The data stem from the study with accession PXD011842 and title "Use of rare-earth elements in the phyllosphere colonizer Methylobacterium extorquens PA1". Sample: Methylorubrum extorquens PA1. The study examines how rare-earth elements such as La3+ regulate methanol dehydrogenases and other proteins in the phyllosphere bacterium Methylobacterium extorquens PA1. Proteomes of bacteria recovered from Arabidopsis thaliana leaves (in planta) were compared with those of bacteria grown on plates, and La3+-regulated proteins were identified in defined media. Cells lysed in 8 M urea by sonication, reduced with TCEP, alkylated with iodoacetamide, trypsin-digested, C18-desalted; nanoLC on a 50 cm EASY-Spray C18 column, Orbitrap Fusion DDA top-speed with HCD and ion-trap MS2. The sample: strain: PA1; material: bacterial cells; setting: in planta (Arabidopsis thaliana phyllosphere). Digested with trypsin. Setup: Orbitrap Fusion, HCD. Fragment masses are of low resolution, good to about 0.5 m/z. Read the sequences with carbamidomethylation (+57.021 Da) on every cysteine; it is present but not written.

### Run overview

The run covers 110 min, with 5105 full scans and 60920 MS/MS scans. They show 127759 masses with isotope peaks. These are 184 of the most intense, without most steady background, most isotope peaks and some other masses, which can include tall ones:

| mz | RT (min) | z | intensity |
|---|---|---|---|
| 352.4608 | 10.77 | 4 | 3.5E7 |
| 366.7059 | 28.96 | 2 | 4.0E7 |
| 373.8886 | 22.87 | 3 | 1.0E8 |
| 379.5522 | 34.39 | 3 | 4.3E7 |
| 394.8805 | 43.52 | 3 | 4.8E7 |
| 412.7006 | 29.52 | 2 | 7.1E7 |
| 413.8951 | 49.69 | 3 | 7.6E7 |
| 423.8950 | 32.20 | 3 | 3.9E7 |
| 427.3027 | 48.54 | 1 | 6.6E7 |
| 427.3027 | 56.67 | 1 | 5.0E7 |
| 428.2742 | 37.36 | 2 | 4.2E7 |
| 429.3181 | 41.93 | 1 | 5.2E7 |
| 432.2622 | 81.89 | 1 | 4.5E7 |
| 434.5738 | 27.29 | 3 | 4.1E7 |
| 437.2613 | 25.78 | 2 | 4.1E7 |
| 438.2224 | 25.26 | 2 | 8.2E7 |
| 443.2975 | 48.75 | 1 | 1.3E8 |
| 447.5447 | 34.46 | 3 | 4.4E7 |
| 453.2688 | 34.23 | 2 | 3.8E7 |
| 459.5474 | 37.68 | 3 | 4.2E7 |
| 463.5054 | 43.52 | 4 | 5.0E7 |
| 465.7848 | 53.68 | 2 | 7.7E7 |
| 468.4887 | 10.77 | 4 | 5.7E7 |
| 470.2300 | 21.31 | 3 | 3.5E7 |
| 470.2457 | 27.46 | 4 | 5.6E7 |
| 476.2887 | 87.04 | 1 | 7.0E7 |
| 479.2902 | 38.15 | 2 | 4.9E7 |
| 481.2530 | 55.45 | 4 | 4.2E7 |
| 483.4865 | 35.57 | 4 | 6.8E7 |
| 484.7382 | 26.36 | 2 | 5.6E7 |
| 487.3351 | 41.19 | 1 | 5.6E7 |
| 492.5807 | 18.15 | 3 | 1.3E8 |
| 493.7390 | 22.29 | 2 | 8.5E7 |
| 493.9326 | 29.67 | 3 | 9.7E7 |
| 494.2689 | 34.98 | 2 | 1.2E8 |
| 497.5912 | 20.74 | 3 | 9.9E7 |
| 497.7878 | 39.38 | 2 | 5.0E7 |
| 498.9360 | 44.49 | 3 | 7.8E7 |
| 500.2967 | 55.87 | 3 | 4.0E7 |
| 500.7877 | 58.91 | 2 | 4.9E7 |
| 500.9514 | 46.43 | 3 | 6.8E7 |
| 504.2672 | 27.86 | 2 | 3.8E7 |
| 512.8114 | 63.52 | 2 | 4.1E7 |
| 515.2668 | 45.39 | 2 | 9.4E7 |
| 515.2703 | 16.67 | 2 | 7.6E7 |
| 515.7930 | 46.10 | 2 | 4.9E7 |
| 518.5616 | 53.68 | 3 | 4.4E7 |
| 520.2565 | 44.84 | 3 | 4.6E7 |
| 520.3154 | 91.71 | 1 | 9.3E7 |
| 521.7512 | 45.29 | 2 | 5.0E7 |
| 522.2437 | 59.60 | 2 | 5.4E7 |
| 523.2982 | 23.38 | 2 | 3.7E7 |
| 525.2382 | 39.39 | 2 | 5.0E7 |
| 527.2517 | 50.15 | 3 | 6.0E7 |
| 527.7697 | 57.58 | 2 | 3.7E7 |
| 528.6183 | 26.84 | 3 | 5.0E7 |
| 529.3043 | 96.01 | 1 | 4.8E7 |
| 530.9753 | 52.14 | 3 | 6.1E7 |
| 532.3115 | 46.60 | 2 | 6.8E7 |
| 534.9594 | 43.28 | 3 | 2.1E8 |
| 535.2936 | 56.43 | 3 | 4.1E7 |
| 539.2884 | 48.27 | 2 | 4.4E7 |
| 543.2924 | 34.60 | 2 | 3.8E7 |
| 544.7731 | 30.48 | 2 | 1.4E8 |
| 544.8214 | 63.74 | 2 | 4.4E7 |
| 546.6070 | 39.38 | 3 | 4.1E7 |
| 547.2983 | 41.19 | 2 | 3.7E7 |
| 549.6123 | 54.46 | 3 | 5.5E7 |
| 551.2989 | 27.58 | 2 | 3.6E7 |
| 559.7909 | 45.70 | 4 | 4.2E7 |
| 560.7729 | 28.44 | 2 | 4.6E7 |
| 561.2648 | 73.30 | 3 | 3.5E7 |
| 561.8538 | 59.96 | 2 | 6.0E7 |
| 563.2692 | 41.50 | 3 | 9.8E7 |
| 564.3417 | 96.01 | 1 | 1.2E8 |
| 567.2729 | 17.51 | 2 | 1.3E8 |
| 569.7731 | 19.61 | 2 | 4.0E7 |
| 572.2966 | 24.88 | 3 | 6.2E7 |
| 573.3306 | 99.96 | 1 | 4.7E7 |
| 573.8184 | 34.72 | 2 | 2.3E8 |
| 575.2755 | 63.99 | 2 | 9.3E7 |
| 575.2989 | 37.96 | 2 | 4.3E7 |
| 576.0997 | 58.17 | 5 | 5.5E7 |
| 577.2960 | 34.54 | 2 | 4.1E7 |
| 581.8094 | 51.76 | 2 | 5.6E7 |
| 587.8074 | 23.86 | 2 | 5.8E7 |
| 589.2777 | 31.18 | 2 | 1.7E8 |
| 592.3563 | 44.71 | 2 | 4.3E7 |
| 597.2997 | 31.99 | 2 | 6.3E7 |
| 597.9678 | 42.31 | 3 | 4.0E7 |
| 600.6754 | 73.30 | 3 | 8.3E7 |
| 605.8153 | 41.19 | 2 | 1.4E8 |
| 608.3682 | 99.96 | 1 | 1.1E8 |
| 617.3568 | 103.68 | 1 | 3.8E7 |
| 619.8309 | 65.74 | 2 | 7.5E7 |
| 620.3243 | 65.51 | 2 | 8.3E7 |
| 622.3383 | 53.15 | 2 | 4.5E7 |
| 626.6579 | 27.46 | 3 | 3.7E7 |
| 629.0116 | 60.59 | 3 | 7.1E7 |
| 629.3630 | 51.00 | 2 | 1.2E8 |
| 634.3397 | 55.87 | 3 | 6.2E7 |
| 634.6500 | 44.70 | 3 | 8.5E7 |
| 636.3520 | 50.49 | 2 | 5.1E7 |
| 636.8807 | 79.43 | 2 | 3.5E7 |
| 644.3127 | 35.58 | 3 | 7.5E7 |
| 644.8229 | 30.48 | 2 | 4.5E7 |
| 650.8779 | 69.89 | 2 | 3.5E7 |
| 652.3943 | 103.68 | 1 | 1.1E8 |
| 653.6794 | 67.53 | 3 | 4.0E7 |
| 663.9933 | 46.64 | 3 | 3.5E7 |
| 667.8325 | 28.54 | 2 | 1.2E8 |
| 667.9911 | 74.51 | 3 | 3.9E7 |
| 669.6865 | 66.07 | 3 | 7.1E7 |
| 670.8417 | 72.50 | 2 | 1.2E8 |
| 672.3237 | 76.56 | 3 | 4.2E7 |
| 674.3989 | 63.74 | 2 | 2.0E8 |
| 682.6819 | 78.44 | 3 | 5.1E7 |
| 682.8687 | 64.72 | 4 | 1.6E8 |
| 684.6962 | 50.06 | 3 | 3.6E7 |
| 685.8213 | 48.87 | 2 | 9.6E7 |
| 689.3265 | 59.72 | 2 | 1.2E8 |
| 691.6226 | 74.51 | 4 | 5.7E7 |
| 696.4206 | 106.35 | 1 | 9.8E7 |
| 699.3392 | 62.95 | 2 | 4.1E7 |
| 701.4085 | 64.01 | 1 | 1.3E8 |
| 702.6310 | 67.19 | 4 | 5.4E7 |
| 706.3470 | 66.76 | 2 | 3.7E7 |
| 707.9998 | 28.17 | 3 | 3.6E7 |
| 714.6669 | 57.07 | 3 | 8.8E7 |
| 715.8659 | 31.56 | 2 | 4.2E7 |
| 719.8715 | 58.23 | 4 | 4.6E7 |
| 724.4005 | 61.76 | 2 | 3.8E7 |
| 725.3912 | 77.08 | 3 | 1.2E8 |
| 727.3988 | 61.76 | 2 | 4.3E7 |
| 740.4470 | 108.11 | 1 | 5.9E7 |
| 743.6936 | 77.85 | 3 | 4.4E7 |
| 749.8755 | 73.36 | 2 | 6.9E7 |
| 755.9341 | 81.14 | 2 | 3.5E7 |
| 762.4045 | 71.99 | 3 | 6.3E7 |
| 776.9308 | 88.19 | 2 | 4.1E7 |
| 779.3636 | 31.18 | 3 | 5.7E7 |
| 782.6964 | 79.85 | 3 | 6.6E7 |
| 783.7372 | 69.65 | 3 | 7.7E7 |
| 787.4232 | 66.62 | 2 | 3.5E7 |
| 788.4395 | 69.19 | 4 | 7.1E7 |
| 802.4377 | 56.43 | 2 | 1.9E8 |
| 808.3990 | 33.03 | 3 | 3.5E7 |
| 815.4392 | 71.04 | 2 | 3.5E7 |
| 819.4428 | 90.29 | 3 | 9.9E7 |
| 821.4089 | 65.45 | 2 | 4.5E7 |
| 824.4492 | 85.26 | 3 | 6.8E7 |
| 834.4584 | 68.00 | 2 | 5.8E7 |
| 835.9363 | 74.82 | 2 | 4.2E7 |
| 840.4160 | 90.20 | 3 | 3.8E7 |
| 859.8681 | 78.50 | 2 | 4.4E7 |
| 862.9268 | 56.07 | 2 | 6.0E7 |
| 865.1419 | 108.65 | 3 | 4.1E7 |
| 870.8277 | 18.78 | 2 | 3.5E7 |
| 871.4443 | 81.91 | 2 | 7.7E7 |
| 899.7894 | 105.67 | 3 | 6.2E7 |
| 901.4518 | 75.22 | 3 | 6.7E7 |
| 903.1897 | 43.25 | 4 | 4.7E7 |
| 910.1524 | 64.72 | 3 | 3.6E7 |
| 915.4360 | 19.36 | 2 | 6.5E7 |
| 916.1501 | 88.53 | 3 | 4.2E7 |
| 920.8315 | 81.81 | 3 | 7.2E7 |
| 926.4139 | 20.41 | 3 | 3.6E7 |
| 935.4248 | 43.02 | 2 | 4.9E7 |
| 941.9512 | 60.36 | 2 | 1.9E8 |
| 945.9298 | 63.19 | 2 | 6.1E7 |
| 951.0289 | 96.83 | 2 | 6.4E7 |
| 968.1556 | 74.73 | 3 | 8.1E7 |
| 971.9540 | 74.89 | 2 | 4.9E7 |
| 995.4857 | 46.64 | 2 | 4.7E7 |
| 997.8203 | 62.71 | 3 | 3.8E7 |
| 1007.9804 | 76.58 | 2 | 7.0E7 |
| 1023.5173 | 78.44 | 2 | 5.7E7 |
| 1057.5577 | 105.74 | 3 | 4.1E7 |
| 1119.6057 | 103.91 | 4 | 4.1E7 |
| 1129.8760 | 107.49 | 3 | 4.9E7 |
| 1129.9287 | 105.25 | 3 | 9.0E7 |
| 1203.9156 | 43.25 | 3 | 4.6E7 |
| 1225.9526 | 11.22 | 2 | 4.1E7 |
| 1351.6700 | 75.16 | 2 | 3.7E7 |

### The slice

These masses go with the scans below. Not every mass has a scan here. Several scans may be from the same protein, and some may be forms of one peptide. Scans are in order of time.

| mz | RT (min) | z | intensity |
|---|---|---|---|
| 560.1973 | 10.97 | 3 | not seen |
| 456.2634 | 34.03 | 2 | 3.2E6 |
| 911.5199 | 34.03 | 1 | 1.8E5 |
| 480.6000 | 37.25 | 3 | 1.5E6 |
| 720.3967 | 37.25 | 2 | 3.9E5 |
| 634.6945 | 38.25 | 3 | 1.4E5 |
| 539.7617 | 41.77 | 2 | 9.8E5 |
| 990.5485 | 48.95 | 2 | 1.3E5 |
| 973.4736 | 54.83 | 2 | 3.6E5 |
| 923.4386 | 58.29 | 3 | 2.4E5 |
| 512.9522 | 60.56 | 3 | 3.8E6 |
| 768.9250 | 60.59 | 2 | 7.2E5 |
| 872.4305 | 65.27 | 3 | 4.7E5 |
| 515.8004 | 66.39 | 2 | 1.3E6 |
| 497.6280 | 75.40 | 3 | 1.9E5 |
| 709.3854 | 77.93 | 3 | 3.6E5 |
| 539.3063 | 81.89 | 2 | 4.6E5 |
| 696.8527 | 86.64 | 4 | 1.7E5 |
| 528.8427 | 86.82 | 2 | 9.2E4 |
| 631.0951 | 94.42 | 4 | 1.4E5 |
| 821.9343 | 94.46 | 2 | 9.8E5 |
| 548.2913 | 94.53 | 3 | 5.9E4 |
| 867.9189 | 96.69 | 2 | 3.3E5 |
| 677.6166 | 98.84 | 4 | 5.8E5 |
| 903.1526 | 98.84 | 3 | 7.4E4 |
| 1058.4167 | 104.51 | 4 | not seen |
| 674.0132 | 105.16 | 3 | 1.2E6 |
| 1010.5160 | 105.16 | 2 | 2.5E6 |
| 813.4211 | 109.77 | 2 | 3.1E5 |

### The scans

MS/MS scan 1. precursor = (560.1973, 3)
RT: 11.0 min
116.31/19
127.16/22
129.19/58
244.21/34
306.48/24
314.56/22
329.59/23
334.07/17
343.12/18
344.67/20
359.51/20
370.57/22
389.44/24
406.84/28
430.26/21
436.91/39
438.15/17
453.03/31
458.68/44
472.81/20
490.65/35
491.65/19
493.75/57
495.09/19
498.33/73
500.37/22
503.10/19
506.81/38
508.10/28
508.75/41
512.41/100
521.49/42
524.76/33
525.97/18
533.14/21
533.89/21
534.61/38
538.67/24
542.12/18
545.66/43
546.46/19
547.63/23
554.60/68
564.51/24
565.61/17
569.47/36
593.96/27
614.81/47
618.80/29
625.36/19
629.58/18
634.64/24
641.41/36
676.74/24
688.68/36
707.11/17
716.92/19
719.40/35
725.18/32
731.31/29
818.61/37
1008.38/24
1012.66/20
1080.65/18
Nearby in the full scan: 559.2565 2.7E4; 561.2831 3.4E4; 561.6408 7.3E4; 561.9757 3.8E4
Fragment annotation: -
ID: not identified

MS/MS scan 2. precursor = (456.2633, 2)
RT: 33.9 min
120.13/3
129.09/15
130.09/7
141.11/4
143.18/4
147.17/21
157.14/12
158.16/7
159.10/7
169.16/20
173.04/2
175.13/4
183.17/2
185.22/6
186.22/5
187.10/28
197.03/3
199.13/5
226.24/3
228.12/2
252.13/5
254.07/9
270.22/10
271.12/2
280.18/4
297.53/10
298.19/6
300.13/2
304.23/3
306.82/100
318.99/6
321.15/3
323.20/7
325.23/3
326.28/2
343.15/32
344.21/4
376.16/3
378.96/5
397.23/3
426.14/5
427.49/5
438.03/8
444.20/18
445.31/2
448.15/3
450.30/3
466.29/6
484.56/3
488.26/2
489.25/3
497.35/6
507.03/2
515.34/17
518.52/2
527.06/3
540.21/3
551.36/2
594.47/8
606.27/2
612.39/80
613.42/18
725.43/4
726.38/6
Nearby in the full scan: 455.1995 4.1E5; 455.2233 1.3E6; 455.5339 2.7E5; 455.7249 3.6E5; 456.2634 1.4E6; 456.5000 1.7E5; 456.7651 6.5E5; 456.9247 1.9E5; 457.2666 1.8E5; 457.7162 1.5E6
Fragment annotation:
147.17	y1 +K
343.15	y3 +PV
444.20	y4 +T
515.34	y5 +A
612.39	y6 +P
306.82	y6^2
725.43	y7 +L
187.10	b2 +EG
300.13	b3 +L
397.23	b4 +P
129.09	y1-H2O
325.23	y3-H2O
497.35	y5-H2O
594.47	y6-H2O
169.16	b2-H2O
450.30	b5-H2O
551.36	b6-H2O
159.10	a2
445.31	y4 M+1
613.42	y6 M+1
ID: EGLPATPVK, firm
Protein: VOC family protein (KEC54_24000, A0AAX3WFC0, Methylorubrum extorquens)

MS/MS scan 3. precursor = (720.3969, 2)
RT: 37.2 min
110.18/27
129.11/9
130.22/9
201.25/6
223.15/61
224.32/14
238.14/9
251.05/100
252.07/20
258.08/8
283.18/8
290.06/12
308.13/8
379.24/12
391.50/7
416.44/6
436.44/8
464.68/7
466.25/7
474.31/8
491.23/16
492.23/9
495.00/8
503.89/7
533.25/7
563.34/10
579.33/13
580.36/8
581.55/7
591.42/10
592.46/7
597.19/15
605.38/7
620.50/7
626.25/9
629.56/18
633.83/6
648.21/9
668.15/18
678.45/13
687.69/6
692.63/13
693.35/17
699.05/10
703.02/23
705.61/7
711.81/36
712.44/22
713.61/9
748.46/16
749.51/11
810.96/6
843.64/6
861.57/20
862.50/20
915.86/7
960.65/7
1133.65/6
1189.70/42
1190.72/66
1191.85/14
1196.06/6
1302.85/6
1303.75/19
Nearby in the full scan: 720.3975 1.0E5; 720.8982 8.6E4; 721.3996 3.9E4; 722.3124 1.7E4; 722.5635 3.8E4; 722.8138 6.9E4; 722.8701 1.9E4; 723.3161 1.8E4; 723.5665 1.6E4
Fragment annotation:
491.23	y5
748.46	y8 +GTV
861.57	y9 +I
960.65	y10 +V
1189.70	y13 +GAT
1302.85	y14 +L
251.05	b2 +HL
308.13	b3 +G
379.24	b4 +A
579.33	b6 +TV
749.51	b8 +IG
503.89	b11^2 +TVG
129.11	y1-H2O
474.31	y5-NH3
843.64	y9-H2O
223.15	a2
711.81	precursor-H2O^2
ID: HLGATVIGTVGSAEK, firm
Protein: Alcohol dehydrogenase zinc-binding domain protein (Mchl_4272, B7L2K4, Methylorubrum extorquens)

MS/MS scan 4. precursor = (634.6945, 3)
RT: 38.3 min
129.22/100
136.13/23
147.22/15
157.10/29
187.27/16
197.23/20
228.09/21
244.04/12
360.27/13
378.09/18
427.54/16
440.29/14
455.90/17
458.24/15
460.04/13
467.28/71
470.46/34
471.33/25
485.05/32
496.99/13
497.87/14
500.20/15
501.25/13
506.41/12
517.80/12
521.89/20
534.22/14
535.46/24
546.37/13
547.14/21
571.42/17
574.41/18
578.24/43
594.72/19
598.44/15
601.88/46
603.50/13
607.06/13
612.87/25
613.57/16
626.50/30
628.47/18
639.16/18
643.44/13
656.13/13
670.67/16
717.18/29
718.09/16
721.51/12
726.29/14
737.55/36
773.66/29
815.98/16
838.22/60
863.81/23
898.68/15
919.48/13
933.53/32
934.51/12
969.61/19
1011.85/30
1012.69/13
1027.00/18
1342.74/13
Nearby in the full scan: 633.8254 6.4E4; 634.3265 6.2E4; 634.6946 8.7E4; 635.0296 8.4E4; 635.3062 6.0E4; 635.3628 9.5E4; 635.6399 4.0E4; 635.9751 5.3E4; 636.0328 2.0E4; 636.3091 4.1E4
Fragment annotation:
147.22	y1 +K
360.27	y4 +GVG
737.55	y7 +VYD
933.53	y9 +PV
467.28	y9^2
717.18	y15^2
773.66	y16^2 +I
838.22	y17^2 +E
601.88	y18^3 +K
228.09	b2 +VK
470.46	b4 +EI
571.42	b5 +T
628.47	b6 +G
969.61	b10
485.05	b10^2
129.22	y1-H2O
574.41	b12-H2O^2
458.24	y5-NH3 or y9-H2O^2
534.22	b11^2 or b16^3
136.13	immonium Y
934.51	y9 M+1
ID: VKEITGGKGVPVVYDGVGK, firm
Protein: Alcohol dehydrogenase zinc-binding domain protein (Mchl_4272, B7L2K4, Methylorubrum extorquens)

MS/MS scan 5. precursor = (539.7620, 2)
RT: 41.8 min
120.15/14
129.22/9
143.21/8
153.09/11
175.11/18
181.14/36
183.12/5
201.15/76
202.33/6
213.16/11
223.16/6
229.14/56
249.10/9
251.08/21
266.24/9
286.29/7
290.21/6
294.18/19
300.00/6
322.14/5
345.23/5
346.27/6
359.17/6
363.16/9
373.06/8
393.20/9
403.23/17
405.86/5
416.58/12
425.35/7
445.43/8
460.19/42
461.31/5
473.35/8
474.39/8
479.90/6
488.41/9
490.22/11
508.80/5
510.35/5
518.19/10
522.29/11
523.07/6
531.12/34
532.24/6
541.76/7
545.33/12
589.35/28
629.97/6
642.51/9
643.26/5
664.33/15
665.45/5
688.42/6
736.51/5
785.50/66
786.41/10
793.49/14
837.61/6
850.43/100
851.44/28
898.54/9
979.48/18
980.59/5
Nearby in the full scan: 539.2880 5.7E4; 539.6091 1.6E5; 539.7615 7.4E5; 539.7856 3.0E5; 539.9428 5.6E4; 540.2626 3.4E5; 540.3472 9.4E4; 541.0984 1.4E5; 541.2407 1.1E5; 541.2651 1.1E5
Fragment annotation:
175.11	y1 +R
290.21	y2 +D
403.23	y3 +L
460.19	y4 +G
589.35	y5 +E
736.51	y6 +F
793.49	y7 +G
850.43	y8 +G
979.48	y9 +E
229.14	b2 +VE
490.22	b5 +GGF
201.15	a2
531.12	precursor-H2O^2
120.15	immonium F
461.31	y4 M+1
851.44	y8 M+1
980.59	y9 M+1
ID: VEGGFEGLDR, firm
Protein: Peptidase M22, glycoprotease (tsaB, A0A1S1P4W6, Methylorubrum extorquens)

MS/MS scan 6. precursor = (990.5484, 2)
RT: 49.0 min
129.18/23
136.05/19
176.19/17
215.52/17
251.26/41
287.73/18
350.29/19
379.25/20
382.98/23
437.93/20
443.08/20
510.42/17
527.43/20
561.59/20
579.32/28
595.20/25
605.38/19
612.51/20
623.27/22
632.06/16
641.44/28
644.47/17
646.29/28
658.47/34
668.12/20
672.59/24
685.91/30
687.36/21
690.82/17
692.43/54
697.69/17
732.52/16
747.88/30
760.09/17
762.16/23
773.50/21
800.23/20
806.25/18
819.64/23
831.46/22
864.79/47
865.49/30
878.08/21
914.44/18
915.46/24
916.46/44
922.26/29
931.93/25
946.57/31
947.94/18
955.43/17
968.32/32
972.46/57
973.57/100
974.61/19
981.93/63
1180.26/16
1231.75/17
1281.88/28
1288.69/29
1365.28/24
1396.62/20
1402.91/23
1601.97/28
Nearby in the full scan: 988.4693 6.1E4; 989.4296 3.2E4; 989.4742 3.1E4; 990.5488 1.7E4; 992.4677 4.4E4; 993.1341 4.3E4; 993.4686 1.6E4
Compared with scan 3, the neutral mass is about 540.30 Da heavier. Shared peaks include that scan's b2, b4 and b6. Moved by the same mass: scan 3's y8 to 1288.69 (y13 here).
Fragment annotation:
687.36	y6
1231.75	y12
1288.69	y13 +G
1601.97	y16 +TVI
865.49	y18^2 +GA
922.26	y19^2 +L
251.26	b2 +HL
379.25	b4 +GA
579.32	b6 +TV
692.43	b7 +I
981.93	precursor-H2O^2
ID: HLGATVIGTVGSAEKAELAR, good
Protein: Alcohol dehydrogenase zinc-binding domain protein (Mchl_4272, B7L2K4, Methylorubrum extorquens)

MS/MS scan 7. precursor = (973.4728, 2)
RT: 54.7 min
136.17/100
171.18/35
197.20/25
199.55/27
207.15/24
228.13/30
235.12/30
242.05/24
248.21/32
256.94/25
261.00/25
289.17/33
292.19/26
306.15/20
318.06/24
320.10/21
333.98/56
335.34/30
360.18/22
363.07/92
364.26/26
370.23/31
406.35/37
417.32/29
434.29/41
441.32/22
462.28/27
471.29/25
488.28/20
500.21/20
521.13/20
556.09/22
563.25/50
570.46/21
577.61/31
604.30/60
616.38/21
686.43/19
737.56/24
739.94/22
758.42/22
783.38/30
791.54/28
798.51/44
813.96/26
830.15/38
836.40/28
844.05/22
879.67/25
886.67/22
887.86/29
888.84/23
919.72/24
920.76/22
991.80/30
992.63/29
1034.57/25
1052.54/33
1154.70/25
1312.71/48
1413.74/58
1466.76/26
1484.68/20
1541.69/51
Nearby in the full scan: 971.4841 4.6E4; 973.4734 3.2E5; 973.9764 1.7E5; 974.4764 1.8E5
Fragment annotation:
248.21	y2 +TK
363.07	y3 +D
563.25	y5 +TV
791.54	y7 +EV
1154.70	y10 +YAE
1312.71	y12 +GT
1413.74	y13 +T
1541.69	y15 +GA
171.18	b2 +VA
333.98	b3 +Y
879.67	y17-H2O^2
616.38	b7-H2O
306.15	a3
434.29	a5
462.28	b5 or y4
1466.76	b15-H2O or y14-H2O
1484.68	y14 or b15
136.17	immonium Y
364.26	y3 M+1
ID: VAYAGATGTYAEEVTVDTK, firm
Protein: Alcohol dehydrogenase zinc-binding domain protein (Mchl_4272, B7L2K4, Methylorubrum extorquens)

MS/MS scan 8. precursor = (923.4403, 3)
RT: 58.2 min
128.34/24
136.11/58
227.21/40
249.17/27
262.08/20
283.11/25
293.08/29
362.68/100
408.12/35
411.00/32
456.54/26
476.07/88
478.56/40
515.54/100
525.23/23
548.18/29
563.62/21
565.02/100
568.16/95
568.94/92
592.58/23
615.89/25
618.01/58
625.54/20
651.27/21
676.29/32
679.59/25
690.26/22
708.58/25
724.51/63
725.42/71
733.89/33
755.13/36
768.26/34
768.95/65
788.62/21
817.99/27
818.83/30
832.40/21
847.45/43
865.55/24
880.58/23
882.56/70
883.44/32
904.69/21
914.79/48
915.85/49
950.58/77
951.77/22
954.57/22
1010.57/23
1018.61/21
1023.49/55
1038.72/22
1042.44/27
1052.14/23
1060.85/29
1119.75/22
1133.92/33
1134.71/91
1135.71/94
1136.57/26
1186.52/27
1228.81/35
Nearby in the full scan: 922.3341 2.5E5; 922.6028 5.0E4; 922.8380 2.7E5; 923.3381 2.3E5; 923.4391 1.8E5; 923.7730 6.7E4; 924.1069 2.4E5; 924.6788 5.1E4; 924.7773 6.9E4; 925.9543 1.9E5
Fragment annotation:
724.51	y7
950.58	y9 +PE
476.07	y9^2
1134.71	y11 +PS
568.16	y11^2
293.08	b6^2
882.56	b9 +PEA
515.54	b10^2 +M[+15.9949]
565.02	b11^2 +V
768.26	b14^2 +YED
817.99	b15^2 +V
136.11	immonium Y
883.44	b9 M+1
951.77	y9 M+1
ID: VHAYGGPEAM[+15.9949]VYEDVPSPEPGPGQIR, good
Protein: Alcohol dehydrogenase zinc-binding domain protein (Mchl_4272, B7L2K4, Methylorubrum extorquens)

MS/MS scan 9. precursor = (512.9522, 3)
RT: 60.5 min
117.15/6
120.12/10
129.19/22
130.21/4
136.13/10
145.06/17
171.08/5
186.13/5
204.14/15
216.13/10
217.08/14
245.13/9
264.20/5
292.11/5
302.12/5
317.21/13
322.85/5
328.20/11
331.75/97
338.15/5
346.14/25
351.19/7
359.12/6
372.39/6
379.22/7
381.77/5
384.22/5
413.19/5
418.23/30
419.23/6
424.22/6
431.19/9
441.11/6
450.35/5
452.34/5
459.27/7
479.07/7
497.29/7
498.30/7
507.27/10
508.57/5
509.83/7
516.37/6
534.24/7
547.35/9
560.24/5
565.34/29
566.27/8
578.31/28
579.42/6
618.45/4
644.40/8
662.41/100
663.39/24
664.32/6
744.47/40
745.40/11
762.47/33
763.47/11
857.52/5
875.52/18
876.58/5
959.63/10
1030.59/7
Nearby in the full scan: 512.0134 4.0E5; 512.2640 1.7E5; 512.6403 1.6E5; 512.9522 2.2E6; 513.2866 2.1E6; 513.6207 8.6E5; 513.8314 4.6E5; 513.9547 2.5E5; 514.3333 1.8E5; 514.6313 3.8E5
Fragment annotation:
204.14	y2 +GK
317.21	y3 +L
418.23	y4 +T
565.34	y5 +F
662.41	y6 +P
331.75	y6^2
959.63	y9 +PSL
1030.59	y10 +A
145.06	b2 +SG
216.13	b3 +A
379.22	b4 +Y
507.27	b5 +K
578.31	b6 +A
338.15	b7^2 +P
762.47	b8 +S
381.77	b8^2
875.52	b9 +L
129.19	y1-H2O
186.13	y2-H2O
547.35	y5-H2O
644.40	y6-H2O
744.47	b8-H2O
857.52	b9-H2O
117.15	a2
351.19	a4
120.12	immonium F
136.13	immonium Y
419.23	y4 M+1
566.27	y5 M+1
579.42	b6 M+1
663.39	y6 M+1
745.40	b8-H2O M+1
763.47	b8 M+1
876.58	b9 M+1
ID: SGAYKAPSLPFTLGK, firm
Protein: Alcohol dehydrogenase zinc-binding domain protein (Mchl_4272, B7L2K4, Methylorubrum extorquens)

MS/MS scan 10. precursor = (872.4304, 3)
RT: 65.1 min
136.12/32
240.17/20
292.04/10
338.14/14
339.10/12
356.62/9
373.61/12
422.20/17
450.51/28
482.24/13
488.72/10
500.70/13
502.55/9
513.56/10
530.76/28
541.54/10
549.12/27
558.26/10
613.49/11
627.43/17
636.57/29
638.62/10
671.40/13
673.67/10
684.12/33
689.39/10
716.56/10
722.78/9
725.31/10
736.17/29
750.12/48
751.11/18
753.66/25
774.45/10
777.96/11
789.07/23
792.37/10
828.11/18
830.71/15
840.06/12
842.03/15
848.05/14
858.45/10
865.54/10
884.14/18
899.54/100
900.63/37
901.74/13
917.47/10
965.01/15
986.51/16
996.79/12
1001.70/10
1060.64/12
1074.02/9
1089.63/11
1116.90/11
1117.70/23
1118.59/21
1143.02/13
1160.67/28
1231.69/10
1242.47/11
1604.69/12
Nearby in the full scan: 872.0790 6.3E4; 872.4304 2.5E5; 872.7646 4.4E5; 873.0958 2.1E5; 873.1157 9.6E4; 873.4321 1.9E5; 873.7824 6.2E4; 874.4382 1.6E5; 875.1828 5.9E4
Fragment annotation:
549.12	y4
899.54	y8
1160.67	y10 +CT
1231.69	y11 +A
750.12	y14^2 +PGI
917.47	b8
1117.70	b10 +SL
636.57	b12^2 +PG
986.51	b9-H2O
627.43	b12-H2O^2
684.12	b13-H2O^2
1089.63	a10
450.51	y8^2 or b8-H2O^2
900.63	y8 M+1
ID: RIGEETACSLPGIACTPGPVTCLR, good
Protein: Uncharacterized protein (BK022_16385, A0A1S1P3K7, Methylorubrum extorquens)

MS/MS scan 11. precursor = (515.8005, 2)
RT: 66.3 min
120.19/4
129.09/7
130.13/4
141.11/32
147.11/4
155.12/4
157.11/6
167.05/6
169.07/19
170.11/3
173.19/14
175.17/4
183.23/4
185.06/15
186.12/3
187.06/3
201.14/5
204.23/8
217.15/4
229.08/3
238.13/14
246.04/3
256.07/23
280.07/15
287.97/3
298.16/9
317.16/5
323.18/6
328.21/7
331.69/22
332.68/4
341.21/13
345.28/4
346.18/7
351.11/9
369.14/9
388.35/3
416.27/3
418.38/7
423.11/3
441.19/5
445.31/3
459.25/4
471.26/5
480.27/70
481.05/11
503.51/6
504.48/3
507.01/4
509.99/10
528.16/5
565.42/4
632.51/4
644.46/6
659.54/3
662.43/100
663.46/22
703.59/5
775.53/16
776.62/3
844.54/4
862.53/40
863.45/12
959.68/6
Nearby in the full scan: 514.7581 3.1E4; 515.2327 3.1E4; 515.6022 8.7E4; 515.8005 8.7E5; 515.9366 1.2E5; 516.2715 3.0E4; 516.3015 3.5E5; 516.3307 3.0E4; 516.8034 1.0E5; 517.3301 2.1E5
Compared with scan 9, the neutral mass is about 506.25 Da lighter. The peaks in common include that scan's y2, y3, y4, y5, y6, y6^2 and y9. Shifted by that mass: that scan's b8 to 256.07 (b3 here), b9 to 369.14 (b4 here).
Fragment annotation:
147.11	y1 +K
204.23	y2 +G
317.16	y3 +L
418.38	y4 +T
565.42	y5 +F
662.43	y6 +P
331.69	y6^2
775.53	y7 +L
862.53	y8 +S
959.68	y9 +P
480.27	y9^2
169.07	b2 +AP
256.07	b3 +S
369.14	b4 +L
129.09	y1-H2O
644.46	y6-H2O
844.54	y8-H2O
238.13	b3-H2O
351.11	b4-H2O
141.11	a2
341.21	a4
120.19	immonium F
663.46	y6 M+1
776.62	y7 M+1
863.45	y8 M+1
ID: APSLPFTLGK, firm
Protein: Alcohol dehydrogenase zinc-binding domain protein (Mchl_4272, B7L2K4, Methylorubrum extorquens)

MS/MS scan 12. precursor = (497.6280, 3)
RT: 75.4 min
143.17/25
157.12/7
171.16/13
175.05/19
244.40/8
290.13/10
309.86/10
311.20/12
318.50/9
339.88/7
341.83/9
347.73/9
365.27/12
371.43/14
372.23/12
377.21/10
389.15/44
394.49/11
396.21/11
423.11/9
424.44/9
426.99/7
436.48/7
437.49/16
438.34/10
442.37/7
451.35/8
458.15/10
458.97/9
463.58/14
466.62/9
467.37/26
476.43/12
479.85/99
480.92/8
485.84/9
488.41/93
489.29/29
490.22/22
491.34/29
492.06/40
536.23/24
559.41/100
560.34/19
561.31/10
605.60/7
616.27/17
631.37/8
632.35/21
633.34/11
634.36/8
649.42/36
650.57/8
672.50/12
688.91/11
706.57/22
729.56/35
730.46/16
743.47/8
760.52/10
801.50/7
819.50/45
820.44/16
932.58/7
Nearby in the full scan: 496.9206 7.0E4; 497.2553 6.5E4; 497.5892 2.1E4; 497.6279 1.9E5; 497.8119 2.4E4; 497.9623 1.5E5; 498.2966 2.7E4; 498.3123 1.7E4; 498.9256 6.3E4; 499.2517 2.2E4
Fragment annotation:
290.13	y2 +RD
389.15	y3 +V
488.41	y4 +V
559.41	y5 +A
672.50	y6 +L
729.56	y7 +G
365.27	y7^2
171.16	b2 +LG
423.11	b4 +HD
536.23	b5 +L
649.42	b6 +L
819.50	b8 +LG
932.58	b9 +L
631.37	b6-H2O
801.50	b8-H2O
143.17	a2
492.06	precursor-H2O^3
489.29	y4 M+1
560.34	y5 M+1
650.57	b6 M+1
730.46	y7 M+1
820.44	b8 M+1
ID: LGHDLLLGLAVVRD, firm
Protein: RDD family protein (KEC54_23760, A0A2N9AKD0, Methylorubrum extorquens)

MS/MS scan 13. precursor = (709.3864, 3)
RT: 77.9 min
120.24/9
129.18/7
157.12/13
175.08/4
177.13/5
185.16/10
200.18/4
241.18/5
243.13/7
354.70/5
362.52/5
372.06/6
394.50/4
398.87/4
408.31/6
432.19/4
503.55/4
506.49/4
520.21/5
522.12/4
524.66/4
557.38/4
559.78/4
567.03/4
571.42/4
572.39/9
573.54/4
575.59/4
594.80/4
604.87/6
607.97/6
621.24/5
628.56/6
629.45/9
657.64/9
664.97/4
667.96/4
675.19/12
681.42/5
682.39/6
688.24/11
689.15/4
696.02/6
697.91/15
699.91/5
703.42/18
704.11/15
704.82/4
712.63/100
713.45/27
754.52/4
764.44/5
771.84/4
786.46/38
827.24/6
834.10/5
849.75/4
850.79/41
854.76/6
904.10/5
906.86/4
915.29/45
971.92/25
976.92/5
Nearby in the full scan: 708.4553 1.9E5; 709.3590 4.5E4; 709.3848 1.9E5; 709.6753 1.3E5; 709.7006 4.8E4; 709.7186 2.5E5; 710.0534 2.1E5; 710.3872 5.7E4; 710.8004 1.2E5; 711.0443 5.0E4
Fragment annotation:
175.08	y1 +R
572.39	y6
506.49	y10^2
628.56	y12^2 +PF
712.63	y14^2 +PA
850.79	y16^2 +EF
915.29	y17^2 +E
971.92	y18^2 +I
185.16	b2 +AI
703.42	b6
157.12	a2 or y1-H2O
120.24	immonium F
573.54	y6 M+1
ID: AIIEEFPAPFARPDAAALAR, tentative
Protein: DNA polymerase III subunit delta (KEC54_23495, A0AAX3WCV5, Methylorubrum extorquens), if the peptide is right

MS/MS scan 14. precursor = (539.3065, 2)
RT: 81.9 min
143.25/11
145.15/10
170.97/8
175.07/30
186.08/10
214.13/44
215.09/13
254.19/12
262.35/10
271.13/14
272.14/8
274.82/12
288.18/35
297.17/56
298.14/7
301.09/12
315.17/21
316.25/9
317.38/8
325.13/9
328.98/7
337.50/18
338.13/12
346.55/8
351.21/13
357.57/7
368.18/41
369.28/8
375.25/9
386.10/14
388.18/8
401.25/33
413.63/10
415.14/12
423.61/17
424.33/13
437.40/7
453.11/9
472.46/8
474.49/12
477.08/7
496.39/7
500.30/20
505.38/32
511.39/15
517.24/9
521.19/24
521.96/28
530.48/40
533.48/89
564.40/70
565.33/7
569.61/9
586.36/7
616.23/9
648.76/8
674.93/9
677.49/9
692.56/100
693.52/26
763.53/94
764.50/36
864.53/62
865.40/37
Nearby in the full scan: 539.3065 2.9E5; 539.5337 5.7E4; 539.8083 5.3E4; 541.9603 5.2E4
Fragment annotation:
175.07	y1 +R
288.18	y2 +L
401.25	y3 +L
564.40	y4 +Y
692.56	y5 +Q
763.53	y6 +A
864.53	y7 +T
214.13	b2 +[+43.0058]-GL
315.17	b3 +T
386.10	b4 +A
297.17	b3-H2O
368.18	b4-H2O
496.39	b5-H2O
186.08	a2
530.48	precursor-H2O^2
369.28	b4-H2O M+1
565.33	y4 M+1
693.52	y5 M+1
764.50	y6 M+1
865.40	y7 M+1
ID: [+43.0058]-GLTAQYLLR, good
Protein: Alcohol dehydrogenase zinc-binding domain protein (Mchl_4272, B7L2K4, Methylorubrum extorquens)

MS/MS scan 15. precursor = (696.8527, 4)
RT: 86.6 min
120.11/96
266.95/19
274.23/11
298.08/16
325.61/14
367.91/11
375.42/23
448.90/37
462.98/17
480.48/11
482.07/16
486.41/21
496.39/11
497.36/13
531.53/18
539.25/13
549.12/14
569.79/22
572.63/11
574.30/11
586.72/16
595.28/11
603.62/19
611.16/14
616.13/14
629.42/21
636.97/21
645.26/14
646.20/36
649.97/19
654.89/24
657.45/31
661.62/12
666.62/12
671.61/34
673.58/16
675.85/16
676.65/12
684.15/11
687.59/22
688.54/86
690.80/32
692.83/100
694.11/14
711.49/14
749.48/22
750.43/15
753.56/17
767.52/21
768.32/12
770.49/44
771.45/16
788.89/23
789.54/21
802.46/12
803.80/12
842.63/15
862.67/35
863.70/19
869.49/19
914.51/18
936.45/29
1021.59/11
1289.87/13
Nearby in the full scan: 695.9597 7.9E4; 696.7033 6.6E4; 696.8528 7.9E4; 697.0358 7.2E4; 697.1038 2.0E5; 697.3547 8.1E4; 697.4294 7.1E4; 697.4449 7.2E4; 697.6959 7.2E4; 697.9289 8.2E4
Fragment annotation:
616.13	y5
1289.87	y11
753.56	y13^2 +TD
788.89	y14^2 +A
862.67	y15^2 +F
936.45	y16^2 +F
673.58	y17^3 +F
482.07	b5
595.28	b6 +L
298.08	b6^2
767.52	b8 +AT
914.51	b9 +F
531.53	b10^2 +F
690.80	b13^2 +FAT
711.49	y6-H2O
120.11	immonium F
768.32	b8 M+1
ID: HGDTALATFFFATDPDGYKIEVIQK, firm
Protein: VOC family protein (KEC54_24000, A0AAX3WFC0, Methylorubrum extorquens)

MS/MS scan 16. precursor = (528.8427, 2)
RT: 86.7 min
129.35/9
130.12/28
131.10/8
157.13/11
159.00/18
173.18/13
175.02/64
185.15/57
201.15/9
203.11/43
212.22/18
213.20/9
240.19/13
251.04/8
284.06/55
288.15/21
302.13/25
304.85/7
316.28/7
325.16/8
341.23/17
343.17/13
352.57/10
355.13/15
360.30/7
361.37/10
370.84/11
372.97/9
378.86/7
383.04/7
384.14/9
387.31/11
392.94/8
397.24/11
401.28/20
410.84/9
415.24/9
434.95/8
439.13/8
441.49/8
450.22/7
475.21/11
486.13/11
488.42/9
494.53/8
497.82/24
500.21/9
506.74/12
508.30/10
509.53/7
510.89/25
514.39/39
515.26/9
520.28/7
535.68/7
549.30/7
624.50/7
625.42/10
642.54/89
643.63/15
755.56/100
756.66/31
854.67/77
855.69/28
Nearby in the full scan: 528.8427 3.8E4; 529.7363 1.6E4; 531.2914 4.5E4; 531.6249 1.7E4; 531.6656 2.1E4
Fragment annotation:
288.15	y2 +LR
401.28	y3 +L
514.39	y4 +L
642.54	y5 +Q
755.56	y6 +L
854.67	y7 +V
203.11	b2 +TT
302.13	b3 +V
415.24	b4 +L
157.13	y1-H2O
624.50	y5-H2O
625.42	y5-NH3
185.15	b2-H2O
397.24	b4-H2O
387.31	a4
175.02	a2 or y1
515.26	y4 M+1
643.63	y5 M+1
756.66	y6 M+1
855.69	y7 M+1
ID: TTVLQLLLR, firm
Protein: Putative ABC transporter related, fused ATPase and transmembrane permease domains (TK0001_3513, A0A2N9ARY5, Methylorubrum extorquens)

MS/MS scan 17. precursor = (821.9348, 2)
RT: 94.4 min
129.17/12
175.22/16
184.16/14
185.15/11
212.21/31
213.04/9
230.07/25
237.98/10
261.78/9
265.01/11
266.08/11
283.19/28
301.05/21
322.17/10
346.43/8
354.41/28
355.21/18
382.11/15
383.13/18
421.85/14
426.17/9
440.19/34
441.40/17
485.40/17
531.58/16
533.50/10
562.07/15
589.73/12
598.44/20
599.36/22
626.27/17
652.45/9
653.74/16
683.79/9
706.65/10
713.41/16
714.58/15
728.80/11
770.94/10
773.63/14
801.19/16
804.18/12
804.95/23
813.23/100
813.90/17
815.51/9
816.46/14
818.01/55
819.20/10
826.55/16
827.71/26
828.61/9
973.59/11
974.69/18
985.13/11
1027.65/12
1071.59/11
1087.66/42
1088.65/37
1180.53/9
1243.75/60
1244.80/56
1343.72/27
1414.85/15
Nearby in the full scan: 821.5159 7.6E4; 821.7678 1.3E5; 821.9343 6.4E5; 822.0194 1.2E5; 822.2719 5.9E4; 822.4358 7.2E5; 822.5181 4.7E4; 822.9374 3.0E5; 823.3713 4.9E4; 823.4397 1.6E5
Fragment annotation:
175.22	y1 +R
322.17	y2 +F
485.40	y3 +Y
598.44	y4 +I
713.41	y5 +D
826.55	y6 +I
973.59	y7 +F
1087.66	y8 +N
1243.75	y10 +GV
230.07	b2 +QT
212.21	b2-H2O
283.19	b3-H2O
440.19	b5-NH3
652.45	b7-H2O
1027.65	b10-H2O
813.23	precursor-H2O^2
1244.80	y10 M+1
ID: QTAVGVNFIDIYFR, firm
Protein: Alcohol dehydrogenase zinc-binding domain protein (Mchl_4272, B7L2K4, Methylorubrum extorquens)

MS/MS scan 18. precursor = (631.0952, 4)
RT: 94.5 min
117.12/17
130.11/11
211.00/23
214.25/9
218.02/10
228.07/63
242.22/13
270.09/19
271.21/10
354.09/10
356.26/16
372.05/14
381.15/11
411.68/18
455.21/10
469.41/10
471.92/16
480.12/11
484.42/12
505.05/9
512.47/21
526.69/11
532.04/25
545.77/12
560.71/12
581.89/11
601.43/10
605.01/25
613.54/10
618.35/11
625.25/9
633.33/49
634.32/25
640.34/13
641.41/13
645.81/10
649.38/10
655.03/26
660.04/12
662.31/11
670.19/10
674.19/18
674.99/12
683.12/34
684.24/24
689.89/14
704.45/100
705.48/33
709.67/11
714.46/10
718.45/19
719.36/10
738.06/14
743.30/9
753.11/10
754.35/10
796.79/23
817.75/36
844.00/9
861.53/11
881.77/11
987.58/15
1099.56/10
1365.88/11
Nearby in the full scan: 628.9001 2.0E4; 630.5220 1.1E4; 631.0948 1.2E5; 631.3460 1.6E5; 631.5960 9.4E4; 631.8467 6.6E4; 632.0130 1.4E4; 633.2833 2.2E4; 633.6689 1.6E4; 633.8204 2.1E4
Fragment annotation:
218.02	y2 +AK
633.33	y5 +TQW
704.45	y6 +A
817.75	y7 +I
987.58	y9 +GL
1099.56	y22^2
228.07	b2 +VQ
689.89	b14^2
718.45	b15^2 +G
796.79	b17^2 +VG
130.11	y1-NH3
480.12	b5-NH3
844.00	b18-H2O^2
634.32	y5 M+1
705.48	y6 M+1
ID: VQPGDTILFHAAAGGVGLIATQWAK, firm
Protein: Alcohol dehydrogenase zinc-binding domain protein (Mchl_4272, B7L2K4, Methylorubrum extorquens)

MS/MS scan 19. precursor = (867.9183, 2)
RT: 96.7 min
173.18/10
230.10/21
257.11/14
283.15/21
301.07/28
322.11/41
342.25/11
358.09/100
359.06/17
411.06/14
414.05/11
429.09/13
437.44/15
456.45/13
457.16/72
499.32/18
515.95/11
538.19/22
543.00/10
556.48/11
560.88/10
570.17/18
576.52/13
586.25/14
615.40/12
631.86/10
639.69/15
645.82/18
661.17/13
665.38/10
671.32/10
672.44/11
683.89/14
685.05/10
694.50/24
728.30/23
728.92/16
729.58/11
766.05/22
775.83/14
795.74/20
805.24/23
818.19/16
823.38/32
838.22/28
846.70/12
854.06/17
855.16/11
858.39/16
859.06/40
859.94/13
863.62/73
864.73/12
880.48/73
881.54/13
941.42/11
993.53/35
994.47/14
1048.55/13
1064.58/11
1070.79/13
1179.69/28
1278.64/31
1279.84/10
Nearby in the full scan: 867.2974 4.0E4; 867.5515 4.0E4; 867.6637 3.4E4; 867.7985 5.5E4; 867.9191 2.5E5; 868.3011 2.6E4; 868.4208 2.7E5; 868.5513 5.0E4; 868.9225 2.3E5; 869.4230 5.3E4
Fragment annotation:
322.11	y2 +FR
694.50	y6
823.38	y7 +E
880.48	y8 +G
993.53	y9 +L
1064.58	y10 +A
1278.64	y12 +VD
173.18	b1 +[+43.0058]-E
230.10	b2 +G
301.07	b3 +A
358.09	b4 +G
457.16	b5 +V
671.32	b7 +VD
283.15	b3-H2O
538.19	y4 or b6-H2O
1179.69	y11 or b13-H2O
859.06	precursor-H2O^2
359.06	b4 M+1
881.54	y8 M+1
994.47	y9 M+1
1279.84	y12 M+1
ID: [+43.0058]-EGAGVVDALGEGVTDFR, good
Protein: Alcohol dehydrogenase zinc-binding domain protein (Mchl_4272, B7L2K4, Methylorubrum extorquens)

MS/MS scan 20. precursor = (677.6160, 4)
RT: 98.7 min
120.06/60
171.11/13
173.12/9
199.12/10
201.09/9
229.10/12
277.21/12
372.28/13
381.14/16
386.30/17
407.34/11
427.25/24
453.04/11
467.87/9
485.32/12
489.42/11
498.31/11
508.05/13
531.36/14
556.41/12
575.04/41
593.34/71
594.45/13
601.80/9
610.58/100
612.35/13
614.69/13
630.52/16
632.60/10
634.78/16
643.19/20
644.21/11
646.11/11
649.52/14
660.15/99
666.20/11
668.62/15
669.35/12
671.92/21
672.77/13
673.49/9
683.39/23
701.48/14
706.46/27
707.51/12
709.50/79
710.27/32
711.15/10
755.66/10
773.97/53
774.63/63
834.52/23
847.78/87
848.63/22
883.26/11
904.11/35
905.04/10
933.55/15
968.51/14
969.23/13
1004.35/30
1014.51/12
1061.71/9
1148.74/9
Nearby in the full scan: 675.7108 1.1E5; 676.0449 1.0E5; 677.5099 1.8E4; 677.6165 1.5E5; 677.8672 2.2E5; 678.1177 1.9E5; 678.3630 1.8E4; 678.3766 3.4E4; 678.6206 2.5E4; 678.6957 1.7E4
Fragment annotation:
593.34	y5
706.46	y6 +I
834.52	y7 +K
933.55	y8 +V
1061.71	y10 +GA
531.36	y10^2
1148.74	y11 +S
575.04	y11^2
610.58	y12^2 +A
660.15	y13^2 +V
709.50	y14^2 +V
773.97	y15^2 +E
847.78	y16^2 +F
904.11	y17^2 +L
968.51	y18^2 +E
1004.35	y19^2 +A
1014.51	b10
229.10	y2-NH3
427.25	b4-H2O
498.31	b5-H2O
612.35	b6-H2O
120.06	immonium F
594.45	y5 M+1
707.51	y6 M+1
ID: ESLDANAAELFEVVASGAVKIPIHAR, firm
Protein: Alcohol dehydrogenase zinc-binding domain protein (Mchl_4272, B7L2K4, Methylorubrum extorquens)

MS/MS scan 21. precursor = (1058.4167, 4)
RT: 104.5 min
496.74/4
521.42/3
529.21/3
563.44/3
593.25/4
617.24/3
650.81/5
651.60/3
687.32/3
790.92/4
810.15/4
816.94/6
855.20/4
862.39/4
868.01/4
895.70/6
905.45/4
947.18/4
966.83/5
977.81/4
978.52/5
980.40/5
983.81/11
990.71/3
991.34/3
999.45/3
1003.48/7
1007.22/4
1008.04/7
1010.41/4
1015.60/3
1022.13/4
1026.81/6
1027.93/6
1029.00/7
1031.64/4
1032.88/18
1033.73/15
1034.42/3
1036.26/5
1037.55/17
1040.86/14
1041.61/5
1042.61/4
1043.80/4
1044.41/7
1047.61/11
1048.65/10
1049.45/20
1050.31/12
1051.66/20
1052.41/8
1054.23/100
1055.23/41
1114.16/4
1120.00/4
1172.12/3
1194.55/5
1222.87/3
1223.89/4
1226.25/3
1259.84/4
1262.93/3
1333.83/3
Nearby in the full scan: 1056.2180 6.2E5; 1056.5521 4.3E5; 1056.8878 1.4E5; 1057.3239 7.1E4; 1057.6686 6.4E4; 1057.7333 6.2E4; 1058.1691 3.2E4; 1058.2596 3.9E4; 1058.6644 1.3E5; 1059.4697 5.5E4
Fragment annotation: -
ID: no peptide assigned

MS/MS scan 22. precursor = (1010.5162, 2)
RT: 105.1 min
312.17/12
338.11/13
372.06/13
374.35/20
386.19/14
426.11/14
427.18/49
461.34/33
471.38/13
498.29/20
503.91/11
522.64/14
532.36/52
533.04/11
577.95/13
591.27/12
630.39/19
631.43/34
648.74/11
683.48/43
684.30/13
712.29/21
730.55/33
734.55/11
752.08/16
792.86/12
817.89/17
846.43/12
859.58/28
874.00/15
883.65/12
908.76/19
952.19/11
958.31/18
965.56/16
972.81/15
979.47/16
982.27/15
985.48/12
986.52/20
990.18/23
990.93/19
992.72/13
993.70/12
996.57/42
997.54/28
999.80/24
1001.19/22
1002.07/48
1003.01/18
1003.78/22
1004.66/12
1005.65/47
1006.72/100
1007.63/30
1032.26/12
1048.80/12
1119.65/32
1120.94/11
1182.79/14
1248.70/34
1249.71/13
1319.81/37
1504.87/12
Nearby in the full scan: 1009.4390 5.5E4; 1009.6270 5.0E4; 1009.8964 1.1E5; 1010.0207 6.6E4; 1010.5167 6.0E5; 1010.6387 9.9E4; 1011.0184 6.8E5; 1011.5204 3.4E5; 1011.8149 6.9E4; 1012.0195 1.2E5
Relative to scan 20, the neutral mass is about 687.42 Da lighter. Shifted by that mass, divided by the ion's charge: scan 20's y10 to 374.35 (y4 here), y11 to 461.34 (y5 here), y16^2 to 503.91 (y10^2 here).
Fragment annotation:
374.35	y4
461.34	y5 +S
532.36	y6 +A
631.43	y7 +V
730.55	y8 +V
859.58	y9 +E
1006.72	y10 +F
503.91	y10^2
1119.65	y11 +L
1248.70	y12 +E
1319.81	y13 +A
1504.87	y15 +NA
630.39	b6
312.17	b3-H2O
427.18	b4-H2O
498.29	b5-H2O
996.57	b10-H2O
986.52	a10
1007.63	y10 M+1
1249.71	y12 M+1
ID: ESLDANAAELFEVVASGAVK, firm
Protein: Alcohol dehydrogenase zinc-binding domain protein (Mchl_4272, B7L2K4, Methylorubrum extorquens)

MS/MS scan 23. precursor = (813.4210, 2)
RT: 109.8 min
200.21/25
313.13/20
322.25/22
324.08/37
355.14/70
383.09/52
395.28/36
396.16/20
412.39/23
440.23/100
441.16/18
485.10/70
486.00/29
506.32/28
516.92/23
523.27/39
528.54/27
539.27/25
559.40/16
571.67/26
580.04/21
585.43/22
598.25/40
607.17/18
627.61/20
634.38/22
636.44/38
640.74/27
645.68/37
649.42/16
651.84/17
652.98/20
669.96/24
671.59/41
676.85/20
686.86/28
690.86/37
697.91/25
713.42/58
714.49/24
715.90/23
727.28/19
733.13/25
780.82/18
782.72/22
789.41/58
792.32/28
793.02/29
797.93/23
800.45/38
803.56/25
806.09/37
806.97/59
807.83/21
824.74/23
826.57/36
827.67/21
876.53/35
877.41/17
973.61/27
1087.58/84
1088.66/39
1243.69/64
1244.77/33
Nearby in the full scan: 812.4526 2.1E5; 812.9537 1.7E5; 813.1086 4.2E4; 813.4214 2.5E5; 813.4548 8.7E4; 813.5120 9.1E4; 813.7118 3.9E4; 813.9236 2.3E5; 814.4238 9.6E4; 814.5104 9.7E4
Relative to scan 17, this peptide measures about 17.03 Da lighter. Shared peaks include scan 17's y2, y4, y5, y6, y7, y8 and y10.
Fragment annotation:
322.25	y2 +FR
598.25	y4 +IY
713.42	y5 +D
826.57	y6 +I
973.61	y7 +F
1087.58	y8 +N
1243.69	y10 +GV
383.09	b4
440.23	b5 +G
539.27	b6 +V
800.45	b8 +NF
441.16	b5 M+1
714.49	y5 M+1
827.67	y6 M+1
1088.66	y8 M+1
1244.77	y10 M+1
ID: [-17.0265]-QTAVGVNFIDIYFR, firm
Protein: Alcohol dehydrogenase zinc-binding domain protein (Mchl_4272, B7L2K4, Methylorubrum extorquens)

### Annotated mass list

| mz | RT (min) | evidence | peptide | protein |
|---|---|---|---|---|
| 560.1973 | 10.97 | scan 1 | unknown | - |
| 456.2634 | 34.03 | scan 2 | EGLPATPVK | VOC family protein (A0AAX3WFC0) |
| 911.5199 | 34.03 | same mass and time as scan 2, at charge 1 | EGLPATPVK | VOC family protein (A0AAX3WFC0) |
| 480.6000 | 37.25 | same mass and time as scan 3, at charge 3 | HLGATVIGTVGSAEK | Alcohol dehydrogenase zinc-binding domain protein (B7L2K4) |
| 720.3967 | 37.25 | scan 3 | HLGATVIGTVGSAEK | Alcohol dehydrogenase zinc-binding domain protein (B7L2K4) |
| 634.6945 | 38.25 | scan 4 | VKEITGGKGVPVVYDGVGK | Alcohol dehydrogenase zinc-binding domain protein (B7L2K4) |
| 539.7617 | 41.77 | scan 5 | VEGGFEGLDR | tsaB |
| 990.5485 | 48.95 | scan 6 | HLGATVIGTVGSAEKAELAR | Alcohol dehydrogenase zinc-binding domain protein (B7L2K4) |
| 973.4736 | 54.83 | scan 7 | VAYAGATGTYAEEVTVDTK | Alcohol dehydrogenase zinc-binding domain protein (B7L2K4) |
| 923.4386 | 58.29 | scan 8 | VHAYGGPEAM[+15.9949]VYEDVPSPEPGPGQIR | Alcohol dehydrogenase zinc-binding domain protein (B7L2K4) |
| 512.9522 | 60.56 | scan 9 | SGAYKAPSLPFTLGK | Alcohol dehydrogenase zinc-binding domain protein (B7L2K4) |
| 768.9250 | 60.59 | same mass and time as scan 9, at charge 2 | SGAYKAPSLPFTLGK | Alcohol dehydrogenase zinc-binding domain protein (B7L2K4) |
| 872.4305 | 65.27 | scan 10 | RIGEETACSLPGIACTPGPVTCLR | Uncharacterized protein (A0A1S1P3K7) |
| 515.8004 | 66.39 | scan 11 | APSLPFTLGK | Alcohol dehydrogenase zinc-binding domain protein (B7L2K4) |
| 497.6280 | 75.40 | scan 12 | LGHDLLLGLAVVRD | RDD family protein (A0A2N9AKD0) |
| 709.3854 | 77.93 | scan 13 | AIIEEFPAPFARPDAAALAR (only a guess) | DNA polymerase III subunit delta (A0AAX3WCV5), if the peptide is right |
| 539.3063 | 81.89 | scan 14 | [+43.0058]-GLTAQYLLR | Alcohol dehydrogenase zinc-binding domain protein (B7L2K4) |
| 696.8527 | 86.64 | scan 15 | HGDTALATFFFATDPDGYKIEVIQK | VOC family protein (A0AAX3WFC0) |
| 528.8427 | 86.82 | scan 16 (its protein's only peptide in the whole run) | TTVLQLLLR | Putative ABC transporter related, fused ATPase and transmembrane permease domains (A0A2N9ARY5) (rests on one peptide) |
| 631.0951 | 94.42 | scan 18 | VQPGDTILFHAAAGGVGLIATQWAK | Alcohol dehydrogenase zinc-binding domain protein (B7L2K4) |
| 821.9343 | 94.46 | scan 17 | QTAVGVNFIDIYFR | Alcohol dehydrogenase zinc-binding domain protein (B7L2K4) |
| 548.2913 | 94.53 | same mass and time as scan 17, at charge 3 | QTAVGVNFIDIYFR | Alcohol dehydrogenase zinc-binding domain protein (B7L2K4) |
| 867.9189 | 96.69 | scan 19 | [+43.0058]-EGAGVVDALGEGVTDFR | Alcohol dehydrogenase zinc-binding domain protein (B7L2K4) |
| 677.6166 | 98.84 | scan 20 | ESLDANAAELFEVVASGAVKIPIHAR | Alcohol dehydrogenase zinc-binding domain protein (B7L2K4) |
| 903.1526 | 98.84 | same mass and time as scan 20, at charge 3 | ESLDANAAELFEVVASGAVKIPIHAR | Alcohol dehydrogenase zinc-binding domain protein (B7L2K4) |
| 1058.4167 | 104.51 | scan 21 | unknown | - |
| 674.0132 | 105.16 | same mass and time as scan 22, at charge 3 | ESLDANAAELFEVVASGAVK | Alcohol dehydrogenase zinc-binding domain protein (B7L2K4) |
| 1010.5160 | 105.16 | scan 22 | ESLDANAAELFEVVASGAVK | Alcohol dehydrogenase zinc-binding domain protein (B7L2K4) |
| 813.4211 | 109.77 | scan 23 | [-17.0265]-QTAVGVNFIDIYFR | Alcohol dehydrogenase zinc-binding domain protein (B7L2K4) |

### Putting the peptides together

- Scans 2 and 15: 2 peptides of VOC family protein (KEC54_24000, A0AAX3WFC0, Methylorubrum extorquens). These scans cover residues 90-98 and 102-126 of its 131 residues.
- Scans 3, 4, 6, 7, 8, 9, 11, 14, 17, 18, 19, 20, 22 and 23: 13 peptides of Alcohol dehydrogenase zinc-binding domain protein (Mchl_4272, B7L2K4, Methylorubrum extorquens). These scans cover residues 6-31, 34-79, 84-102, 123-131, 136-180, 199-217 and 272-297 of its 323 residues.